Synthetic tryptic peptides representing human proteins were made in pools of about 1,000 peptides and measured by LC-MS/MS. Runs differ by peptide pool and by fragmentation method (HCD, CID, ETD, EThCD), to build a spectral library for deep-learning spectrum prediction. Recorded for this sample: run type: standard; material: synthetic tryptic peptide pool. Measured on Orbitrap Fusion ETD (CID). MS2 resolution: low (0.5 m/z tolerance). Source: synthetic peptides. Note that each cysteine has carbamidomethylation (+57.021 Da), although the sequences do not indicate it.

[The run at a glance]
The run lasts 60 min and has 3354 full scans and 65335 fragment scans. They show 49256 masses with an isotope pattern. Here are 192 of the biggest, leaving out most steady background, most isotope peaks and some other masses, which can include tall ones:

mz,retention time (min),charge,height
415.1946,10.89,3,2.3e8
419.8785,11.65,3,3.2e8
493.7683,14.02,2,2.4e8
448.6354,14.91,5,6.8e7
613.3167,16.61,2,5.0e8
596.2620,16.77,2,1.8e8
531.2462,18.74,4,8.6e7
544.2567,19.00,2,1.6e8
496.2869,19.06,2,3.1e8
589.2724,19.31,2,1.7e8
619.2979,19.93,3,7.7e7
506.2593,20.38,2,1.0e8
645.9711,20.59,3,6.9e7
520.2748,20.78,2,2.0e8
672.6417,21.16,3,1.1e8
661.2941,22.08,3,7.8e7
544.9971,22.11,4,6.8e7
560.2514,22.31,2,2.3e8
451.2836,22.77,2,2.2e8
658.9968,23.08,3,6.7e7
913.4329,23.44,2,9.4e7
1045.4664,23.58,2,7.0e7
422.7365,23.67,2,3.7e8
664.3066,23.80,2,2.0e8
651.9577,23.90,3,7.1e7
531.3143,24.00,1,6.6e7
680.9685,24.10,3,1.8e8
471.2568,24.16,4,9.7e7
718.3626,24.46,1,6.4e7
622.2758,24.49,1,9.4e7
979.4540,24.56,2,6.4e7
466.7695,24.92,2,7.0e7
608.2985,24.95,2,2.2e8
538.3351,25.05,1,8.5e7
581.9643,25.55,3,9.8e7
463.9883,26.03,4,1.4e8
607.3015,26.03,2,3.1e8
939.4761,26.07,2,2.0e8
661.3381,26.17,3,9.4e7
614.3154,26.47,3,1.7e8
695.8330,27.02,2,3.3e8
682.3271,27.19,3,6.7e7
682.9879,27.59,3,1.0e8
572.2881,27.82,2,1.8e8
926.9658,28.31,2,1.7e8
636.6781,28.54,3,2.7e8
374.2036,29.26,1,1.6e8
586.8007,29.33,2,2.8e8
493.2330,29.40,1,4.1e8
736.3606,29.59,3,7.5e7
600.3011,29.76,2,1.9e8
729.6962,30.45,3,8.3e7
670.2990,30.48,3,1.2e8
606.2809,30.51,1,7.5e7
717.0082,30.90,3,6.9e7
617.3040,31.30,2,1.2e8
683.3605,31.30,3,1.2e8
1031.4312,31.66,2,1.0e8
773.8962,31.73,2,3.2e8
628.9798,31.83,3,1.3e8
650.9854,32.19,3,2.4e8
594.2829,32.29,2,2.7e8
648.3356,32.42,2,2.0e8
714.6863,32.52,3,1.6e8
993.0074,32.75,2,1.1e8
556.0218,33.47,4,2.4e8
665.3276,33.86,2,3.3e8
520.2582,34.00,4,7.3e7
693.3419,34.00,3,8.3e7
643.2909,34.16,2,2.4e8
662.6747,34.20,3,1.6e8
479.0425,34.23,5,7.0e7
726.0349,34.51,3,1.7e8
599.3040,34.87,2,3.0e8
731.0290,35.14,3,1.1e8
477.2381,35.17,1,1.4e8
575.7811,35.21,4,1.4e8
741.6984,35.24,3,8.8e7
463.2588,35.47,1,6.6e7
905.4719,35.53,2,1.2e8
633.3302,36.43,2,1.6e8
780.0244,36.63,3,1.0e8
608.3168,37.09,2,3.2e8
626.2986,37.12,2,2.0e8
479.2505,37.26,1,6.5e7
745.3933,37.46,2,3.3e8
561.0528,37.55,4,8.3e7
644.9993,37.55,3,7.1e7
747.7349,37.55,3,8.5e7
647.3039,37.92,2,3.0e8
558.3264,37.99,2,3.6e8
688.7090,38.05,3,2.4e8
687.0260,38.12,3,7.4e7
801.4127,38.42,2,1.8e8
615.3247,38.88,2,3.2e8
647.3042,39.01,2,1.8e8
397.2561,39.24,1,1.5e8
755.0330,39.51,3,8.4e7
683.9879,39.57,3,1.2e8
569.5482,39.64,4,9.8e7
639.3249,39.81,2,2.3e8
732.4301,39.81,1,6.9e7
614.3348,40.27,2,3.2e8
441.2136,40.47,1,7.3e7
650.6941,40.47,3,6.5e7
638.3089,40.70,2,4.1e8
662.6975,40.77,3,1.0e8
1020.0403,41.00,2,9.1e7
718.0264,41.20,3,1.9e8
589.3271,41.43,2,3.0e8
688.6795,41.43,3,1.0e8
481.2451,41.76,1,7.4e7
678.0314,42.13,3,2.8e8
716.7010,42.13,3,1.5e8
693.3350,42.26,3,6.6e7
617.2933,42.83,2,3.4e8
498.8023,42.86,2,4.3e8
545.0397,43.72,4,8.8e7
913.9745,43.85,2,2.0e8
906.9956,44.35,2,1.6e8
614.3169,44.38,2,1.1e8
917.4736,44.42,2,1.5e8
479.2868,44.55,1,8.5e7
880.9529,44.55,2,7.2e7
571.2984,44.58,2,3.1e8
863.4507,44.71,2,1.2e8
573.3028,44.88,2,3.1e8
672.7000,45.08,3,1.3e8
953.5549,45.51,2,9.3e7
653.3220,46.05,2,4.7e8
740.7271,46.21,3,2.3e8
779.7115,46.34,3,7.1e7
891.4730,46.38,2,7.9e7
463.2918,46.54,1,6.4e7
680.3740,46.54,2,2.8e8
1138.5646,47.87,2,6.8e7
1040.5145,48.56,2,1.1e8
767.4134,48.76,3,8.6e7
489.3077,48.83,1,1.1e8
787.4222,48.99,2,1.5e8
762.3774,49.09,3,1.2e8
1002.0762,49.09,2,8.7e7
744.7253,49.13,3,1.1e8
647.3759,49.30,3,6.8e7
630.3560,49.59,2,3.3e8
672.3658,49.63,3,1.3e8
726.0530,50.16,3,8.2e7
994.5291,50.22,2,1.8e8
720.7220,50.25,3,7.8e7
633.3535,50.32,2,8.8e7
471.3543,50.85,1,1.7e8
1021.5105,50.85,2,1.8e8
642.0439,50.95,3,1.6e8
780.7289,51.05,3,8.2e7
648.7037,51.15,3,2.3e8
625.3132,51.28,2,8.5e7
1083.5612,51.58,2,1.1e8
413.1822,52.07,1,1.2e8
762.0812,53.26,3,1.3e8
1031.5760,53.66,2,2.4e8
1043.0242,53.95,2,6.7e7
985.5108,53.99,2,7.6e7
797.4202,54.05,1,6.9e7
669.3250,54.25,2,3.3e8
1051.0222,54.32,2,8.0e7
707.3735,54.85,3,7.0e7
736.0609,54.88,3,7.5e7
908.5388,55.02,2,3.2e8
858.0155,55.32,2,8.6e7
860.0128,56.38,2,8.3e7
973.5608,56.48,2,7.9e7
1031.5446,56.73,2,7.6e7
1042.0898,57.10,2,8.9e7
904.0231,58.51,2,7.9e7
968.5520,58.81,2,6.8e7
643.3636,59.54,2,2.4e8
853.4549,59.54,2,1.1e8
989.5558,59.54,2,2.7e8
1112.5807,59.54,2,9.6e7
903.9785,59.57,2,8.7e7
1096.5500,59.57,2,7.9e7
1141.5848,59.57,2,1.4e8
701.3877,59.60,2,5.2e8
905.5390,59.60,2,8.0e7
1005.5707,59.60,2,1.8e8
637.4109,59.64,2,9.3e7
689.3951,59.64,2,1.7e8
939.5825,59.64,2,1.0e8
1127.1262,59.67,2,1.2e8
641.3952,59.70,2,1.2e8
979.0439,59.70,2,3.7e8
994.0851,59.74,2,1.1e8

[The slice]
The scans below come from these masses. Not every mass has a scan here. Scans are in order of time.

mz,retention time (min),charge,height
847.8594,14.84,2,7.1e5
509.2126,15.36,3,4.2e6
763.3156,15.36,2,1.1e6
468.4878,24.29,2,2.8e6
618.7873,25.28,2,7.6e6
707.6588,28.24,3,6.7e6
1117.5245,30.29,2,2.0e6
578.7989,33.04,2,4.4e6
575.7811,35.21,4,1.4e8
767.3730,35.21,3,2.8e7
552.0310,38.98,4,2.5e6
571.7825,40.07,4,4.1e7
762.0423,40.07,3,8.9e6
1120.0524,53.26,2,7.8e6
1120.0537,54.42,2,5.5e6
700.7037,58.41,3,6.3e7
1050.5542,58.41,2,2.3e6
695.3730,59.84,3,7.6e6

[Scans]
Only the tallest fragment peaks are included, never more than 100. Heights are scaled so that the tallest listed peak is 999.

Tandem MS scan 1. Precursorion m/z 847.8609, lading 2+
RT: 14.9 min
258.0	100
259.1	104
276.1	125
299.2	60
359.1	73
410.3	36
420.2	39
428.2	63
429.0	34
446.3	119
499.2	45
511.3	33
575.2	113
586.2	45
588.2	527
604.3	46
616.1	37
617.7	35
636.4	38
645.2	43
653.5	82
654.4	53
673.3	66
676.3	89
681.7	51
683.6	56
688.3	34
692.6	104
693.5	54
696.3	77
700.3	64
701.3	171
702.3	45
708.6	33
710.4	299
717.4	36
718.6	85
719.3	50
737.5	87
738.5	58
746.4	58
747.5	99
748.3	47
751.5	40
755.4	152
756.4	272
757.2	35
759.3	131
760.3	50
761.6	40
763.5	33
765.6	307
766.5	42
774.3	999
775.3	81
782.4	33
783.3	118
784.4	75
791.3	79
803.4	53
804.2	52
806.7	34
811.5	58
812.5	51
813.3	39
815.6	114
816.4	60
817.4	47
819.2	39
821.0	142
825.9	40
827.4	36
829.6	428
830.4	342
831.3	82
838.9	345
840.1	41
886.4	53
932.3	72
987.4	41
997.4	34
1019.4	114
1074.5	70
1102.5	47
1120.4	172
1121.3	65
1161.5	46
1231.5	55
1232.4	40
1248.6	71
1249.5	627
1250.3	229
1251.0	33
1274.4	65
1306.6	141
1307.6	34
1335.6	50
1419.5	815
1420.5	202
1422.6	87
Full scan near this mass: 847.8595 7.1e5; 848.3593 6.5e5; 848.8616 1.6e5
Sequence: NASSSSSSHSSTEGLQE
Match confidence: very strong
Assignments: b16 2+ 774.3 | b15 1419.5 | b13 1249.5 | p-H2O 2+ 838.9 | b15 2+ 710.4 | b13 isotope 1250.3 | b15 isotope 1420.5 | b12 1120.4 | y15 2+ 755.4 | b14 1306.6 | y2 276.1 | y4 446.3 | b11 1019.4 | y5 575.2 | y2-NH3 259.1 | y2-H2O 258.0 | y6 676.3 | y14 1422.6 | b10 932.3 | y12 1248.6 | y10 1074.5 | b12 isotope 1121.3 | y4-H2O 428.2 | y13 1335.6 | b12-H2O 1102.5 | y11 1161.5 | b7-NH3 604.3 | y9 987.4 | b9-H2O 827.4 | b14 isotope 1307.6 | y7 763.5

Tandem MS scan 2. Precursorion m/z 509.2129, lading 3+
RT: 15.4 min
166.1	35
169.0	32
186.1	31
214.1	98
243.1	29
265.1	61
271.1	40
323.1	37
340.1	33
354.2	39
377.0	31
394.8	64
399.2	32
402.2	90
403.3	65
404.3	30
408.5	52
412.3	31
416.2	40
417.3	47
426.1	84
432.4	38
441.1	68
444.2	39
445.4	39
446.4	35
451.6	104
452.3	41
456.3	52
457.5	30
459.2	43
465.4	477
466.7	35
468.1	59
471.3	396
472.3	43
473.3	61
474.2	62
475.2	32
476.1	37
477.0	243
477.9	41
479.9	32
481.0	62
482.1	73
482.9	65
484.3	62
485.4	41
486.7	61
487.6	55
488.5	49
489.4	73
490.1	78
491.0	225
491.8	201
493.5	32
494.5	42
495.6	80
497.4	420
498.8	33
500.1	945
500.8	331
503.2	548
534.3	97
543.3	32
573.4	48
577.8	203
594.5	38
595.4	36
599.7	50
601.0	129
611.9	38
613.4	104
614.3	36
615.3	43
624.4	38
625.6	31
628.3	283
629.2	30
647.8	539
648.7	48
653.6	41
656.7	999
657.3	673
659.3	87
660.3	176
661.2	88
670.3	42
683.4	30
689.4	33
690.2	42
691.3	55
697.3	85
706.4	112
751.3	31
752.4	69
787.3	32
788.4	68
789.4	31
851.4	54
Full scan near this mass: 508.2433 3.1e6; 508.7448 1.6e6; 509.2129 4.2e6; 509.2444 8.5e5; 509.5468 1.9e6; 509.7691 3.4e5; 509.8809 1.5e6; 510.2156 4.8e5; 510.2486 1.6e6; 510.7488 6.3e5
Sequence: NVGTSGDHDDSFM(ox)K
Match confidence: very strong
Assignments: y12 2+ 656.7 | b10 2+ 500.1 | p-H2O 3+ 503.2 | y13 3+ 471.3 | y11 2+ 628.3 | y10 2+ 577.8 | y13 2+ 706.4 | b2 214.1 | y9 2+ or b11-H2O 2+ 534.3 | y13-H2O 2+ 697.3 | b5 459.2 | b3 271.1

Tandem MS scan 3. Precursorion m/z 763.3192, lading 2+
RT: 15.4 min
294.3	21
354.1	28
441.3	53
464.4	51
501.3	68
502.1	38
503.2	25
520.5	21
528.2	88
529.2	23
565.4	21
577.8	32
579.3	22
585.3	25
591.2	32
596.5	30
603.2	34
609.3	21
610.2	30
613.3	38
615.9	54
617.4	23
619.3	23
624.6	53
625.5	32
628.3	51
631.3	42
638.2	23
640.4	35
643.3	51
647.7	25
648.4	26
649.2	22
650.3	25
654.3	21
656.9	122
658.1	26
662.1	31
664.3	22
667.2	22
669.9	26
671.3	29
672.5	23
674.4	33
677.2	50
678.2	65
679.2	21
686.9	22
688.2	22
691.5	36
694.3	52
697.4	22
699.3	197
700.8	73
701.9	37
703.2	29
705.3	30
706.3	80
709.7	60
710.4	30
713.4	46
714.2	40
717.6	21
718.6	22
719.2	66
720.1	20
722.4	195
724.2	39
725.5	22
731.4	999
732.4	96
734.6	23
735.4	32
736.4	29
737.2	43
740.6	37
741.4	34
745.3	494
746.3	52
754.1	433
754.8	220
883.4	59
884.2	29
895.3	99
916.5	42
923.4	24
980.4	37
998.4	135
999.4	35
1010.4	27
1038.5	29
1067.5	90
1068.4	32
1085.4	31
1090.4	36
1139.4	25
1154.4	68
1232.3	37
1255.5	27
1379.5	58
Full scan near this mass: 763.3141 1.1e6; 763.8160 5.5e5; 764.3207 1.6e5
Sequence: NVGTSGDHDDSFM(ox)K
Match confidence: very strong
Assignments: p-H2O 2+ 754.1 | b10 998.4 | y12 2+ 656.9 | y7 895.3 | y9 1067.5 | y4 528.2 | y13 2+ 706.3 | y10 1154.4 | b9 883.4 | b13 1379.5 | y5 643.3 | b7 631.3 | b7-H2O 613.3 | b10-H2O 980.4 | b10 isotope 999.4 | b11 1085.4 | b9 isotope 884.2 | b4-H2O 354.1 | y11 1255.5 | y8 1010.4 | y4 isotope 529.2

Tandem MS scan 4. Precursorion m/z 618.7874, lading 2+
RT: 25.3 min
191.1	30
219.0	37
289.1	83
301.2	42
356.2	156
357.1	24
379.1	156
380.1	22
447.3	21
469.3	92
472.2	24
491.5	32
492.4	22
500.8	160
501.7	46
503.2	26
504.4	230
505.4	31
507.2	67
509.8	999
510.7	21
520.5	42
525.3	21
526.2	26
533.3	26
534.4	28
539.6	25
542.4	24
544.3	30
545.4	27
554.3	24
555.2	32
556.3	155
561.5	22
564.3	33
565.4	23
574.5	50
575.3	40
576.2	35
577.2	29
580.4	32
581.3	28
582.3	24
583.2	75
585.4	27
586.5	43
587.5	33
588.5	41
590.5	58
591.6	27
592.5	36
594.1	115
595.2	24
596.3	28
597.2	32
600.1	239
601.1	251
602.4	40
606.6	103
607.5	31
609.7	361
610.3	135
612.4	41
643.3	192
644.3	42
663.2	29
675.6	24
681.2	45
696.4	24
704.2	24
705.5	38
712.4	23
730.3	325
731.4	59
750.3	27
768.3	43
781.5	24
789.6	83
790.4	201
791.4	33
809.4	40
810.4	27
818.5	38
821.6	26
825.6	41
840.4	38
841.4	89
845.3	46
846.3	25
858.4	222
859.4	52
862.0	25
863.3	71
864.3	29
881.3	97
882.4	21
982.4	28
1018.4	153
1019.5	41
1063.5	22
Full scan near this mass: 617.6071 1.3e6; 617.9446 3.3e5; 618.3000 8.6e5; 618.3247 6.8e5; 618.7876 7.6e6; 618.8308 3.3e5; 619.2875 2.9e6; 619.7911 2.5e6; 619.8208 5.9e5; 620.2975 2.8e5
Sequence: AFCQSSSLTVH
Match confidence: very strong
Assignments: y9 2+ 509.8 | p-H2O 2+ 609.7 | y7 730.3 | y8 858.4 | y6 643.3 | y9-H2O 2+ 500.8 | b3 379.1 | y3 356.2 | y5 556.3 | y9 1018.4 | b5 594.1 | b8 881.3 | y4 469.3 | y8-NH3 841.4 | b4 507.2 | y7 isotope 731.4 | y8 isotope 859.4 | b6 681.2 | b7 768.3 | y6 isotope 644.3 | y9 isotope 1019.5 | y8-H2O 840.4 | b2 219.0 | a2 191.1 | b6-H2O 663.2 | b9 982.4 | b7-H2O 750.3 | b5 isotope 595.2 | y3 isotope 357.1 | y7-H2O 712.4 | b10-H2O 1063.5 | b3 isotope 380.1 | b8 isotope 882.4

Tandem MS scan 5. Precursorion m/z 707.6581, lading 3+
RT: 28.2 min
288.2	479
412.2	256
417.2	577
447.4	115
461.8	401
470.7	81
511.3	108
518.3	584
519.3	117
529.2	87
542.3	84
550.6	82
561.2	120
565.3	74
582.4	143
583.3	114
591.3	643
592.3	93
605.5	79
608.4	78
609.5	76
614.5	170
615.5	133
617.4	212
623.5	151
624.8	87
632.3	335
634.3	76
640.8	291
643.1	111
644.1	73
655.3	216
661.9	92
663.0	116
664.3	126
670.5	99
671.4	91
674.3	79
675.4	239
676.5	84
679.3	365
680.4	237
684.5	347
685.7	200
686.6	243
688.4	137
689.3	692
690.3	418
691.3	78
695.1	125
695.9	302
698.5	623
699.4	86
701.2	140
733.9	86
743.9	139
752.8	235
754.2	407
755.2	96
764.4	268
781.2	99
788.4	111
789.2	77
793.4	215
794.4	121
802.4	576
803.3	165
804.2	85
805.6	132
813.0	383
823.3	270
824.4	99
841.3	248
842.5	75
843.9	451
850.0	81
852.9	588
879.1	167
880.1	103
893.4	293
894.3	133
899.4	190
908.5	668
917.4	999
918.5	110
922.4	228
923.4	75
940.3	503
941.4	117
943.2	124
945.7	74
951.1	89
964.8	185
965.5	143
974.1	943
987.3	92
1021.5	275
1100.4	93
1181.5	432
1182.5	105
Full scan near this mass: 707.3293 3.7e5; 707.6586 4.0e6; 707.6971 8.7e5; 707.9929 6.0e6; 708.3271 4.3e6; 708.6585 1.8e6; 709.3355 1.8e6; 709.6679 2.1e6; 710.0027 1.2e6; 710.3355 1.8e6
Sequence: HSEATEVSVCQEM(ox)VTELR
Match confidence: very strong
Assignments: b16 2+ 917.4 | b17 2+ 974.1 | b16-H2O 2+ 908.5 | y9 2+ 591.3 | b15 2+ 852.9 | y4 518.3 | y3 417.2 | b14 2+ 802.4 | b9 940.3 | y2 288.2 | b15-H2O 2+ 843.9 | y9 1181.5 | b7 754.2 | b9-H2O 2+ 461.8 | b12 2+ 679.3 | y11 2+ 684.5 | y7 893.4 | y10 2+ 640.8 | y8 1021.5 | b8-H2O 823.3 | y6 764.4 | b8 841.3 | b13 2+ 752.8 | b9-H2O 922.4 | b6 655.3 | y5 617.4 | b13-H2O 2+ 743.9 | y7 isotope 894.3 | b9 isotope 941.4 | y4 isotope 519.3 | y7 2+ 447.4 | y8 2+ 511.3 | y9 isotope 1182.5 | b8-H2O isotope 824.4 | b7 isotope 755.2 | b10 1100.4 | y12 2+ 733.9 | b10 2+ 550.6 | b9 2+ 470.7 | b9-H2O isotope 923.4 | b8 isotope 842.5

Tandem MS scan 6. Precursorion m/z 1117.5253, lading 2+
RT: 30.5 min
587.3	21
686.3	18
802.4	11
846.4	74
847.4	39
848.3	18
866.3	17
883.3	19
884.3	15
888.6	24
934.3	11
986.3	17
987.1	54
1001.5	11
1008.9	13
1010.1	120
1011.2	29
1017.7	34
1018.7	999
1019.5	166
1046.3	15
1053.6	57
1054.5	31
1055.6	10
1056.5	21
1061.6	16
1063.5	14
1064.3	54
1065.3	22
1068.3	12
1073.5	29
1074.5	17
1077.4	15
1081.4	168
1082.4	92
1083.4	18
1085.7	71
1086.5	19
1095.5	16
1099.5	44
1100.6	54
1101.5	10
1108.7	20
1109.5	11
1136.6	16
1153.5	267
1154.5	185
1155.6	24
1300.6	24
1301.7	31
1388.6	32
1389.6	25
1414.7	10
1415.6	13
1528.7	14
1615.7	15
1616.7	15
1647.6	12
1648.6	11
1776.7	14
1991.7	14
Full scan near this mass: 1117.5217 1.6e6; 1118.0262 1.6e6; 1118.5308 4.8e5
Sequence: VVPYCSNNM(ox)PPICVQNTPK
Match confidence: very strong
Assignments: y17 2+ 1018.7 | y10 1153.5 | y10 isotope 1154.5 | b9 1081.4 | b9 isotope 1082.4 | y7 846.4 | b9-NH3 1064.3 | y7 isotope 847.4 | b12 1388.6 | b12 isotope 1389.6 | y15 2+ 888.6 | y11 1300.6 | b9-NH3 isotope 1065.3 | y5 587.3 | y9 1056.5 | p-H2O 2+ 1108.7 | y6 686.3 | b14 1647.6 | b14 isotope 1648.6

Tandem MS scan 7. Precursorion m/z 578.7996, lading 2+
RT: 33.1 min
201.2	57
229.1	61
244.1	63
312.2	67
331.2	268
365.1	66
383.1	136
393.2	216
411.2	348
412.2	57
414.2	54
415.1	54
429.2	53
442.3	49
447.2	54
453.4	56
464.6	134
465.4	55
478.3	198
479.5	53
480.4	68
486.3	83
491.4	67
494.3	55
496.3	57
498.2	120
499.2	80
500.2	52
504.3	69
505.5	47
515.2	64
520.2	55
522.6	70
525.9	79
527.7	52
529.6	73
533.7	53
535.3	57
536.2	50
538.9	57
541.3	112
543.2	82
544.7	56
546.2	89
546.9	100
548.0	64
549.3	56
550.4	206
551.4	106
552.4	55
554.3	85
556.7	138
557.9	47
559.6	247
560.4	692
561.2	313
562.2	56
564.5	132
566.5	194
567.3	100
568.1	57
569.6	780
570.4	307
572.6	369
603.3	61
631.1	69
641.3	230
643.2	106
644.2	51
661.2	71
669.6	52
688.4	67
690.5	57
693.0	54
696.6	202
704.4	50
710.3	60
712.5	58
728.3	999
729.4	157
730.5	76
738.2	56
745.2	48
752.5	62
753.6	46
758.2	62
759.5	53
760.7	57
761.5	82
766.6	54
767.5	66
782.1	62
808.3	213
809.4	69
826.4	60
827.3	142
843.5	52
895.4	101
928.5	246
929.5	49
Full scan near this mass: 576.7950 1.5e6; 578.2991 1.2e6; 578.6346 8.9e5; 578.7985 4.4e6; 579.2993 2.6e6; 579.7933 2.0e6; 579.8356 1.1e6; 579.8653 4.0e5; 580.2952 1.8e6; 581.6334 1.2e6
Sequence: EVTVSYFSPK
Match confidence: very strong
Assignments: y6 728.3 | p-H2O 2+ 569.6 | b4-H2O 411.2 | y3 331.2 | y8 928.5 | y5 641.3 | b7-H2O 808.3 | y4 478.3 | y6 isotope 729.4 | y7 827.3 | b5-H2O 498.2 | b8-H2O 895.4 | b3-H2O 312.2 | y2 244.1 | b2 229.1 | b7 826.4 | y6-H2O 710.3 | a2 201.2 | b4-H2O isotope 412.2 | b4 429.2 | y4 isotope 479.5 | y8 isotope 929.5

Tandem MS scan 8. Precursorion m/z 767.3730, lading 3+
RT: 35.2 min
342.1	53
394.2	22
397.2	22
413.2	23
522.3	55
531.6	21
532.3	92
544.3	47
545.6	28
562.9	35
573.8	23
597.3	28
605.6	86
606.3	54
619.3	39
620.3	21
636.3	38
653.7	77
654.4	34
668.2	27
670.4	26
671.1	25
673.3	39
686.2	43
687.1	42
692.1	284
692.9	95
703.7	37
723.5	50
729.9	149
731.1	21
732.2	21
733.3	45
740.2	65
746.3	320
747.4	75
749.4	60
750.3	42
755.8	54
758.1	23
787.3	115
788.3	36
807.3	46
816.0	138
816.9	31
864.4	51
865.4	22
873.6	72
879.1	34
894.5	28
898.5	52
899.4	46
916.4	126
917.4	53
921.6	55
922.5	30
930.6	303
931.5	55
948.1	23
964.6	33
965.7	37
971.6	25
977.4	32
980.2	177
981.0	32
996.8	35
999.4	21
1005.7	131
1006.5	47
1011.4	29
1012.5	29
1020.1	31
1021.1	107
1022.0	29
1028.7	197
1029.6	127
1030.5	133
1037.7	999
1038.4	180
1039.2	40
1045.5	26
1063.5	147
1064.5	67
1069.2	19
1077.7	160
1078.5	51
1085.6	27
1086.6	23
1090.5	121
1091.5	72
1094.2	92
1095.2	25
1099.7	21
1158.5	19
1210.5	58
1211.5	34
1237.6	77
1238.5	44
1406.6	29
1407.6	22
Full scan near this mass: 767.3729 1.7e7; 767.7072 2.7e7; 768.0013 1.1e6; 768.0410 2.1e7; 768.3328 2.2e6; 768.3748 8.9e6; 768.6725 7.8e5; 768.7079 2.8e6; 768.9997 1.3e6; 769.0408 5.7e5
Sequence: IIDVNDHSPVFFENEM(ox)HLK
Match confidence: very strong
Assignments: y17 2+ 1037.7 | y15 2+ 930.6 | y17 3+ 692.1 | y16 2+ 980.2 | b18 2+ 1077.7 | y18 3+ 729.9 | y8 1063.5 | y13 2+ 816.0 | y7 916.4 | b10 1090.5 | y6 787.3 | b17 2+ 1021.1 | y18 2+ 1094.2 | y8 2+ 532.3 | y9 2+ 605.6 | b11 1237.6 | b10 isotope 1091.5 | y8 isotope 1064.5 | y9 1210.5 | b3 342.1 | y7 isotope 917.4 | b11 isotope 1238.5 | y5 673.3 | b11 2+ 619.3 | y6 isotope 788.3 | y9 isotope 1211.5 | y11 1406.6 | b8 894.5 | b6 670.4 | y3 397.2 | y11 isotope 1407.6

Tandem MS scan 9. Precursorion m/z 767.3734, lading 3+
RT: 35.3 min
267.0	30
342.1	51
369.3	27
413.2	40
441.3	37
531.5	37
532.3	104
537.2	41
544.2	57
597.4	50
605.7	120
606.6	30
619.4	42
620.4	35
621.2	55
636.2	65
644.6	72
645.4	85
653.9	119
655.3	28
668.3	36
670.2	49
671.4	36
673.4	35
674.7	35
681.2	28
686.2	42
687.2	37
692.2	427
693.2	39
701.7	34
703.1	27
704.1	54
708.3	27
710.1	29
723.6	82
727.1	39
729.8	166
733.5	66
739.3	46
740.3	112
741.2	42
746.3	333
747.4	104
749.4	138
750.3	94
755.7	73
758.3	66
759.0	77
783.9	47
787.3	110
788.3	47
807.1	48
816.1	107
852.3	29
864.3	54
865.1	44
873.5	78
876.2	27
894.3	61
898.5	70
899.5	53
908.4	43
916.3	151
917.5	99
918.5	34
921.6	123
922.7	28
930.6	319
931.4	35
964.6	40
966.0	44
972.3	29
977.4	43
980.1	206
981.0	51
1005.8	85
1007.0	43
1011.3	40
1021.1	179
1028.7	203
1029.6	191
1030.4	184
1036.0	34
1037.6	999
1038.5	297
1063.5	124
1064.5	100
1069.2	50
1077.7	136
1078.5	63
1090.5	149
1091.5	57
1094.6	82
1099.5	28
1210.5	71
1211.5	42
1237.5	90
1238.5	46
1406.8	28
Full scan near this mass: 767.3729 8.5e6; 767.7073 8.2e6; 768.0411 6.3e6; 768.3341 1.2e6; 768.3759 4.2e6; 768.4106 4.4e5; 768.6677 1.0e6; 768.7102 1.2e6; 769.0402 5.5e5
The same precursor as scan 8 and at about the same time. The peaks in common include that scan's y9 2+, y11, y13 2+, y15 2+, y16 2+, y17 2+, y17 3+ and y18 3+.
Sequence: IIDVNDHSPVFFENEM(ox)HLK
Match confidence: very strong
Assignments: y17 2+ 1037.6 | y17 3+ 692.2 | y15 2+ 930.6 | y16 2+ 980.1 | b17 2+ 1021.1 | y18 3+ 729.8 | y7 916.3 | b10 1090.5 | b18 2+ 1077.7 | y8 1063.5 | y15-H2O 2+ 921.6 | y9 2+ 605.7 | y16 3+ 653.9 | y6 787.3 | y13 2+ 816.1 | y8 2+ 532.3 | y8 isotope 1064.5 | y7 isotope 917.5 | b11 1237.5 | y14 2+ 873.5 | y9 1210.5 | b8 894.3 | y4 544.2 | b10 isotope 1091.5 | b3 342.1 | b6 670.2 | y6 isotope 788.3 | b11 isotope 1238.5 | b11 2+ 619.4 | y9 isotope 1211.5 | b4 441.3 | y5 673.4 | y11 1406.8

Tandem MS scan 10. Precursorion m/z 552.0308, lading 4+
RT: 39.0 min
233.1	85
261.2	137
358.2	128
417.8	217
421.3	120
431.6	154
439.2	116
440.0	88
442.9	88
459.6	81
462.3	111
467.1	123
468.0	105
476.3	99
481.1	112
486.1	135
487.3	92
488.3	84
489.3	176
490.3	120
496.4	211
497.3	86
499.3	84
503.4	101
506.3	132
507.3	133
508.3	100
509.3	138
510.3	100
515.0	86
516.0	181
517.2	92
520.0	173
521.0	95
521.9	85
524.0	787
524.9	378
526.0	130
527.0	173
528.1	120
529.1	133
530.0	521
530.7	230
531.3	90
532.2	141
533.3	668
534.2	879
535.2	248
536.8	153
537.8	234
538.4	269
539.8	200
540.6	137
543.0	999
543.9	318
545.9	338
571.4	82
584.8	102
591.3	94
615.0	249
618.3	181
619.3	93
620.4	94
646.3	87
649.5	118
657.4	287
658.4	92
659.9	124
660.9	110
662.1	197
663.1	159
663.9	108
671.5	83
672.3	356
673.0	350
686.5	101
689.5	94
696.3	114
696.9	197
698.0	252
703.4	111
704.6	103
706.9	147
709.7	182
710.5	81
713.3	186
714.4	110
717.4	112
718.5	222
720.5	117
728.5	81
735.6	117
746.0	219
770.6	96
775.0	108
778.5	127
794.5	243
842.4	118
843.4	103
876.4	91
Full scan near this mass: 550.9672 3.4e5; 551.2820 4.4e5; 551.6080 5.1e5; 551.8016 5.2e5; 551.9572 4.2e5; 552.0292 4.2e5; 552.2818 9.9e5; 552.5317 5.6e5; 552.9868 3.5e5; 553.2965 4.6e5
Sequence: VKCTEPFDSEQNLFLHIK
Match confidence: very strong
Assignments: y13 3+ 530.0 | y11 2+ 672.3 | y5 657.4 | y10 2+ 615.0 | y13 2+ 794.5 | b12 2+ 718.5 | y12 2+ 746.0 | b5 618.3 | b4 or b8 2+ 489.3 | b13 2+ 775.0 | y6 770.6 | b5 isotope 619.3 | y5 isotope 658.4 | y9 2+ 571.4

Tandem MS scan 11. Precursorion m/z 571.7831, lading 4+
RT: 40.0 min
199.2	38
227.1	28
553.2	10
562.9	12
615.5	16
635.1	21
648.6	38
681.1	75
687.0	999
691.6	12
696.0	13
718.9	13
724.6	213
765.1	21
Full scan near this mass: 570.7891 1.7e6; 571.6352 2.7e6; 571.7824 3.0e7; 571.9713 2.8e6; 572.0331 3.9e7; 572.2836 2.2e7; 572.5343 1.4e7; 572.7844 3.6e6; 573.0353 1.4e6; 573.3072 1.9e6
Sequence: IIDVNDHSPVFFENEMHLK
Match confidence: strong
Assignments: y17 3+ or y11-H2O 2+ 687.0 | y18 3+ 724.6 | y16 3+ 648.6 | b2 227.1

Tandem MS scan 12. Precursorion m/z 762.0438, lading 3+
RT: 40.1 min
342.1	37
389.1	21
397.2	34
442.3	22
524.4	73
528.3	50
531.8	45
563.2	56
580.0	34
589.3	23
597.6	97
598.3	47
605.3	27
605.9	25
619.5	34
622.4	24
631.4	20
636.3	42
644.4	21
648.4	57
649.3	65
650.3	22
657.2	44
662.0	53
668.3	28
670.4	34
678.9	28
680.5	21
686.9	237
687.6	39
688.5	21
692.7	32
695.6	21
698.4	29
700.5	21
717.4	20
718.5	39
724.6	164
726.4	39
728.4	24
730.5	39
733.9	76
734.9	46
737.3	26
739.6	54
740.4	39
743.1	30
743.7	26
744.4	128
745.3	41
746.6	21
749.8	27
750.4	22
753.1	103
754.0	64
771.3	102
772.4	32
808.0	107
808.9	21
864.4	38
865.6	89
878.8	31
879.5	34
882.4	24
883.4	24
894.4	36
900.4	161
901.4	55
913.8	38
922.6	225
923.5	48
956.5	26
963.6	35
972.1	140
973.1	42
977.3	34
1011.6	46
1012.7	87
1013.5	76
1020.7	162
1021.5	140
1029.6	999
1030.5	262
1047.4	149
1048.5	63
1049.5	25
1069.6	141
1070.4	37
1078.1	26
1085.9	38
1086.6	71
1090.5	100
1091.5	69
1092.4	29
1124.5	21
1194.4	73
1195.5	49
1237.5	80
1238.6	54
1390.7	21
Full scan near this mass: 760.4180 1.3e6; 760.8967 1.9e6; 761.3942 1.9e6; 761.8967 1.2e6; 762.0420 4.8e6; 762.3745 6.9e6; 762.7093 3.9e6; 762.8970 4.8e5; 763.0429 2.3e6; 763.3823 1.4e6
Against scan 8, the neutral mass is about 15.99 Da lighter. Recurring here: that scan's b3, b6, b8, b10, b11 and y3. Moved by the same mass, divided by the ion's charge: that scan's b17 2+ to 1012.7, b18 2+ to 1069.6, y5 to 657.2, y6 to 771.3, y7 to 900.4.
Sequence: IIDVNDHSPVFFENEMHLK
Match confidence: very strong
Assignments: y17 2+ 1029.6 | y17 3+ or y11-H2O 2+ 686.9 | y15 2+ 922.6 | y18 3+ 724.6 | y7 900.4 | y8 1047.4 | b18 2+ 1069.6 | y16 2+ 972.1 | y13 2+ 808.0 | y6 771.3 | b10 1090.5 | y9 2+ 597.6 | y14 2+ 865.6 | b17 2+ 1012.7 | b11 1237.5 | y9 1194.4 | b10 isotope 1091.5 | y8 isotope 1048.5 | y7 isotope 901.4 | b11 isotope 1238.6 | y4 528.3 | y9 isotope 1195.5 | y5 657.2 | b3 342.1 | b8 894.4 | b6 670.4 | y3 397.2 | y6 isotope 772.4

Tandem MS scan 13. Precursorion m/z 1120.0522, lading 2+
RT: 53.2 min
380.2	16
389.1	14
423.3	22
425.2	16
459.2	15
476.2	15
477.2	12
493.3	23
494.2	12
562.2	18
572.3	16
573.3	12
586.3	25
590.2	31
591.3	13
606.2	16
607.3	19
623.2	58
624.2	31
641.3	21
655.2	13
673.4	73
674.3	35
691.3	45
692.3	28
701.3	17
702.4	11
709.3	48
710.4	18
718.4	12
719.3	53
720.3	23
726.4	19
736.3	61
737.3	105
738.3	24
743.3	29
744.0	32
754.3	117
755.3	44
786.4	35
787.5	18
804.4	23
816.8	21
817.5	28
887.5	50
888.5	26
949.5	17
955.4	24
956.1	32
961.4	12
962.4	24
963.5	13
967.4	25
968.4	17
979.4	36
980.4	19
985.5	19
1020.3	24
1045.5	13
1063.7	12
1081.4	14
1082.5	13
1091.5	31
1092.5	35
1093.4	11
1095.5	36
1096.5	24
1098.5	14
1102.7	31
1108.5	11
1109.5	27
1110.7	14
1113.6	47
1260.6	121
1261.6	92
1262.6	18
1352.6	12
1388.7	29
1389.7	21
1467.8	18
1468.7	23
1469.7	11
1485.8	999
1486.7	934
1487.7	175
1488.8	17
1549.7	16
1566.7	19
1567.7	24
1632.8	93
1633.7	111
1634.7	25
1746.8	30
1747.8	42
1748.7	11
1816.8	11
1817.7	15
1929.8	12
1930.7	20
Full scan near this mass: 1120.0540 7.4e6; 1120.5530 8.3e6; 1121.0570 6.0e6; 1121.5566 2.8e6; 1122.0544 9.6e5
Sequence: LSEYNFPQFPETLSYLYK
Match confidence: very strong
Assignments: y12 1485.8 | y12 isotope 1486.7 | y10 1260.6 | b6 754.3 | y13 isotope 1633.7 | b6-NH3 737.3 | y13 1632.8 | y10 isotope 1261.6 | y5 673.4 | b6-H2O 736.3 | y7 887.5 | y9 1113.6 | b6 isotope 755.3 | y9-H2O 1095.5 | b8 979.4 | y6 786.4 | y5 isotope 674.3 | b5-NH3 590.2 | y14 1746.8 | y12 2+ 743.3 | y11 1388.7 | b9-NH3 1109.5 | y7 isotope 888.5 | y4 586.3 | b6-NH3 isotope 738.3 | b8-NH3 962.4 | y15 2+ 955.4 | y12-NH3 1468.7 | b4 493.3 | y3 423.3 | y11 isotope 1389.7 | y13 2+ 816.8 | b8 isotope 980.4 | y6 isotope 787.5 | b15 isotope 1817.7 | b8-NH3 isotope 963.5 | b5-NH3 isotope 591.3 | b11 1352.6 | y12-NH3 isotope 1469.7 | b15 1816.8

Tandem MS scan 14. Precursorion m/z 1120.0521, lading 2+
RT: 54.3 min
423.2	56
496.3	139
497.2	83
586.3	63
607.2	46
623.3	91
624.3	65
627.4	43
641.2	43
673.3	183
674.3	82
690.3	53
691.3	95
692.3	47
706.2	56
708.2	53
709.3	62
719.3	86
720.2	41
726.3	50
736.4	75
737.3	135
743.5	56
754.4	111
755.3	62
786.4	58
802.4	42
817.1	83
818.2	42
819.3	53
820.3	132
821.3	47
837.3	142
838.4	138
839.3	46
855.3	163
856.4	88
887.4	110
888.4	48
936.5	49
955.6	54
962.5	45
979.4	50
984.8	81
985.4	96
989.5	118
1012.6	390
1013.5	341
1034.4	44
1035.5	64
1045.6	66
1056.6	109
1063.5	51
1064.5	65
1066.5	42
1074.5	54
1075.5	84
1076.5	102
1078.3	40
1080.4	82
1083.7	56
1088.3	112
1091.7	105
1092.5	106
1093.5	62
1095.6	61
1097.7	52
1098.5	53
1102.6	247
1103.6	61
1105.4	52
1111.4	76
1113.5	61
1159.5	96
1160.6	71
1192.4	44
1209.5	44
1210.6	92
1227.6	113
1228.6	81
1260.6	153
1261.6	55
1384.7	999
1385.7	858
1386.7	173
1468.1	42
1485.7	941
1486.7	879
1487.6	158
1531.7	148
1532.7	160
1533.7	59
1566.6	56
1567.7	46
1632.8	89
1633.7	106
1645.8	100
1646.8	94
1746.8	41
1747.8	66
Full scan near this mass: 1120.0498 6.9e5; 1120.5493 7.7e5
Same precursor as scan 13. The peaks in common include scan 13's y9, y10, y12, y12 2+, y13, y13 2+, y14 and y15 2+.
Sequence: LSEYNFPQFPETLSYLYK
Match confidence: very strong
Assignments: y12 1485.7 | y12 isotope 1486.7 | y5 673.3 | y10 1260.6 | b6-NH3 737.3 | b6 754.4 | y7 887.4 | y13 isotope 1633.7 | y13 1632.8 | y13 2+ 817.1 | y5 isotope 674.3 | b6-H2O 736.4 | y4 586.3 | b6 isotope 755.3 | y9-H2O 1095.6 | y9 1113.5 | y6 786.4 | b13 1566.6 | y3 423.2 | y12 2+ 743.5 | y10 isotope 1261.6 | y15 2+ 955.6 | a9 1098.5 | y17 2+ 1063.5 | a6 726.3 | b8 979.4 | y7 isotope 888.4 | b5 607.2 | b13 isotope 1567.7 | b8-NH3 962.5 | y14 1746.8

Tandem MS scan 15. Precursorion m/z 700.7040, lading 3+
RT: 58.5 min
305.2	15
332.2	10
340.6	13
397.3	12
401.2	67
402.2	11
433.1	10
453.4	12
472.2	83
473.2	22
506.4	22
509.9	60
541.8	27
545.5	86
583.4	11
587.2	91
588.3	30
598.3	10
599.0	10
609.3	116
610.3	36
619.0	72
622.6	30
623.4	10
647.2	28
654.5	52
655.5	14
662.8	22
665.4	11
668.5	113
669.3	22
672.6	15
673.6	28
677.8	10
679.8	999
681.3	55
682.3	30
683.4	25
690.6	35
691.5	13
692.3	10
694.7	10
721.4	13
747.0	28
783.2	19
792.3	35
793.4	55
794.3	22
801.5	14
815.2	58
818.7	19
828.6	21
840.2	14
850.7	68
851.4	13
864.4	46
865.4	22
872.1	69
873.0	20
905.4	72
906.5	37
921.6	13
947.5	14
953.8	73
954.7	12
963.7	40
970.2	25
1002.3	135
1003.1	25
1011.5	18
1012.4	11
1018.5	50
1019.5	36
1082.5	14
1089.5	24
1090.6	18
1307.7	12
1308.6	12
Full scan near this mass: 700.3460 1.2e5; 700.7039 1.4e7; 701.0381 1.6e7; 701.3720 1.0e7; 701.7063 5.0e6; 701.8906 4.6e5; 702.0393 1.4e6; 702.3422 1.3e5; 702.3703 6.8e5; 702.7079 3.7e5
Sequence: PPYSYIALIAM(ox)AIAHAPER
Match confidence: very strong
Assignments: y18 2+ 1002.3 | y5 609.3 | y18 3+ 668.5 | b10 2+ 545.5 | y4 472.2 | b11 2+ 619.0 | b8 905.4 | y16 2+ 872.1 | y3 401.2 | b9 2+ 509.9 | y7 793.4 | y13-H2O 2+ 681.3 | b9 1018.5 | y8 864.4 | b18 2+ 963.7 | b8 isotope 906.5 | y5 isotope 610.3 | b9 isotope 1019.5 | b7 792.3 | y14 2+ 747.0 | y10 2+ 541.8 | b10 1089.5 | y4 isotope 473.2 | y9 2+ 506.4 | y8 isotope 865.4 | y7 isotope 794.3 | y15 2+ 828.6 | y9 1011.5 | b10 isotope 1090.6 | y10 1082.5 | y9 isotope 1012.4 | y3 isotope 402.2

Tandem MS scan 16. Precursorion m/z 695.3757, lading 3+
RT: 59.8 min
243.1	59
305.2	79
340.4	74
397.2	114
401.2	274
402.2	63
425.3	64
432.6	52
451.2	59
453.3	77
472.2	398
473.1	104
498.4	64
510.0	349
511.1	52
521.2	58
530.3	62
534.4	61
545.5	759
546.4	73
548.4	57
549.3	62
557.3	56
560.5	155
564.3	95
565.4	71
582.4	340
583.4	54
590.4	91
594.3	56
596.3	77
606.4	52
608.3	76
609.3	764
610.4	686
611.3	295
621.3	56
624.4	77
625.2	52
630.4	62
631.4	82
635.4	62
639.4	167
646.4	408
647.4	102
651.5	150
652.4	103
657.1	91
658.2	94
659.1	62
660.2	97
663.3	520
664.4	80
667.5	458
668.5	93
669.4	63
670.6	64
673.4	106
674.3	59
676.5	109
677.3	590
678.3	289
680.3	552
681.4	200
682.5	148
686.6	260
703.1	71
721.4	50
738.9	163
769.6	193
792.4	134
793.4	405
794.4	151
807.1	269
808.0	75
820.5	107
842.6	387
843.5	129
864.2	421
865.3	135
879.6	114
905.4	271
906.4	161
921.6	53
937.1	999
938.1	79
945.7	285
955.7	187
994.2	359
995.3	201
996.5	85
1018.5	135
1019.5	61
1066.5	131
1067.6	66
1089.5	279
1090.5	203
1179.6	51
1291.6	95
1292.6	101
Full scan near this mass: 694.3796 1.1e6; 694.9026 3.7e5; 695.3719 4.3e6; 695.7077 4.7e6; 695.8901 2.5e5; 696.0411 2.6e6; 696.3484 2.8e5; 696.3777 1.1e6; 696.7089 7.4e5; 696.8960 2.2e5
Relative to scan 15, the neutral mass is about 15.98 Da lighter. Recurring here: that scan's b9, b9 2+, b10, b10 2+, y3, y4, y5 and y7. Moved by the same mass, divided by the ion's charge: scan 15's b18 2+ to 955.7, y9 2+ to 498.4, y10 to 1066.5, y15 2+ to 820.5, y18 2+ to 994.2.
Sequence: PPYSYIALIAMAIAHAPER
Match confidence: strong
Assignments: y5 609.3 | b10 2+ 545.5 | y6 680.3 | y18 3+ or y6-NH3 663.3 | y16 2+ or y8 864.2 | b12 2+ 646.4 | y7 793.4 | y4 472.2 | b16 2+ 842.6 | y18 2+ 994.2 | b9 2+ 510.0 | y17 2+ 945.7 | b10 1089.5 | y3 401.2 | b8 905.4 | b15 2+ 807.1 | b10 isotope 1090.5 | y6 isotope 681.4 | b18 2+ 955.7 | b8 isotope 906.4 | y7 isotope 794.4 | b9 1018.5 | b7 792.4 | y10 1066.5 | y15 2+ 820.5 | y13-H2O 2+ 673.4 | y4 isotope 473.1 | y12 1292.6 | b12 1291.6 | y11 2+ 590.4 | b5 608.3 | y10 isotope 1067.6 | y9 2+ 498.4 | y3 isotope 402.2 | b9 isotope 1019.5 | y11 1179.6 | b6 721.4

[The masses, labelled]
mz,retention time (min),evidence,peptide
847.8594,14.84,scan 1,NASSSSSSHSSTEGLQE
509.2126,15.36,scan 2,NVGTSGDHDDSFM(ox)K
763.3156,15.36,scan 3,NVGTSGDHDDSFM(ox)K
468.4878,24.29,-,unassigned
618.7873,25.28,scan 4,AFCQSSSLTVH
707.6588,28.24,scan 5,HSEATEVSVCQEM(ox)VTELR
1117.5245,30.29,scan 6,VVPYCSNNM(ox)PPICVQNTPK
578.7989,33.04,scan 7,EVTVSYFSPK
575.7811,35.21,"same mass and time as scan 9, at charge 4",IIDVNDHSPVFFENEM(ox)HLK
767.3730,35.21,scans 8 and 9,IIDVNDHSPVFFENEM(ox)HLK
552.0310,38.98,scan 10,VKCTEPFDSEQNLFLHIK
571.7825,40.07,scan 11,IIDVNDHSPVFFENEMHLK
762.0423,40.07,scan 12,IIDVNDHSPVFFENEMHLK
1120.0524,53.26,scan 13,LSEYNFPQFPETLSYLYK
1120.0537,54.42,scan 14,LSEYNFPQFPETLSYLYK
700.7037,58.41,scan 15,PPYSYIALIAM(ox)AIAHAPER
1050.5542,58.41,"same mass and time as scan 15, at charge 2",PPYSYIALIAM(ox)AIAHAPER
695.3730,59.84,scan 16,PPYSYIALIAMAIAHAPER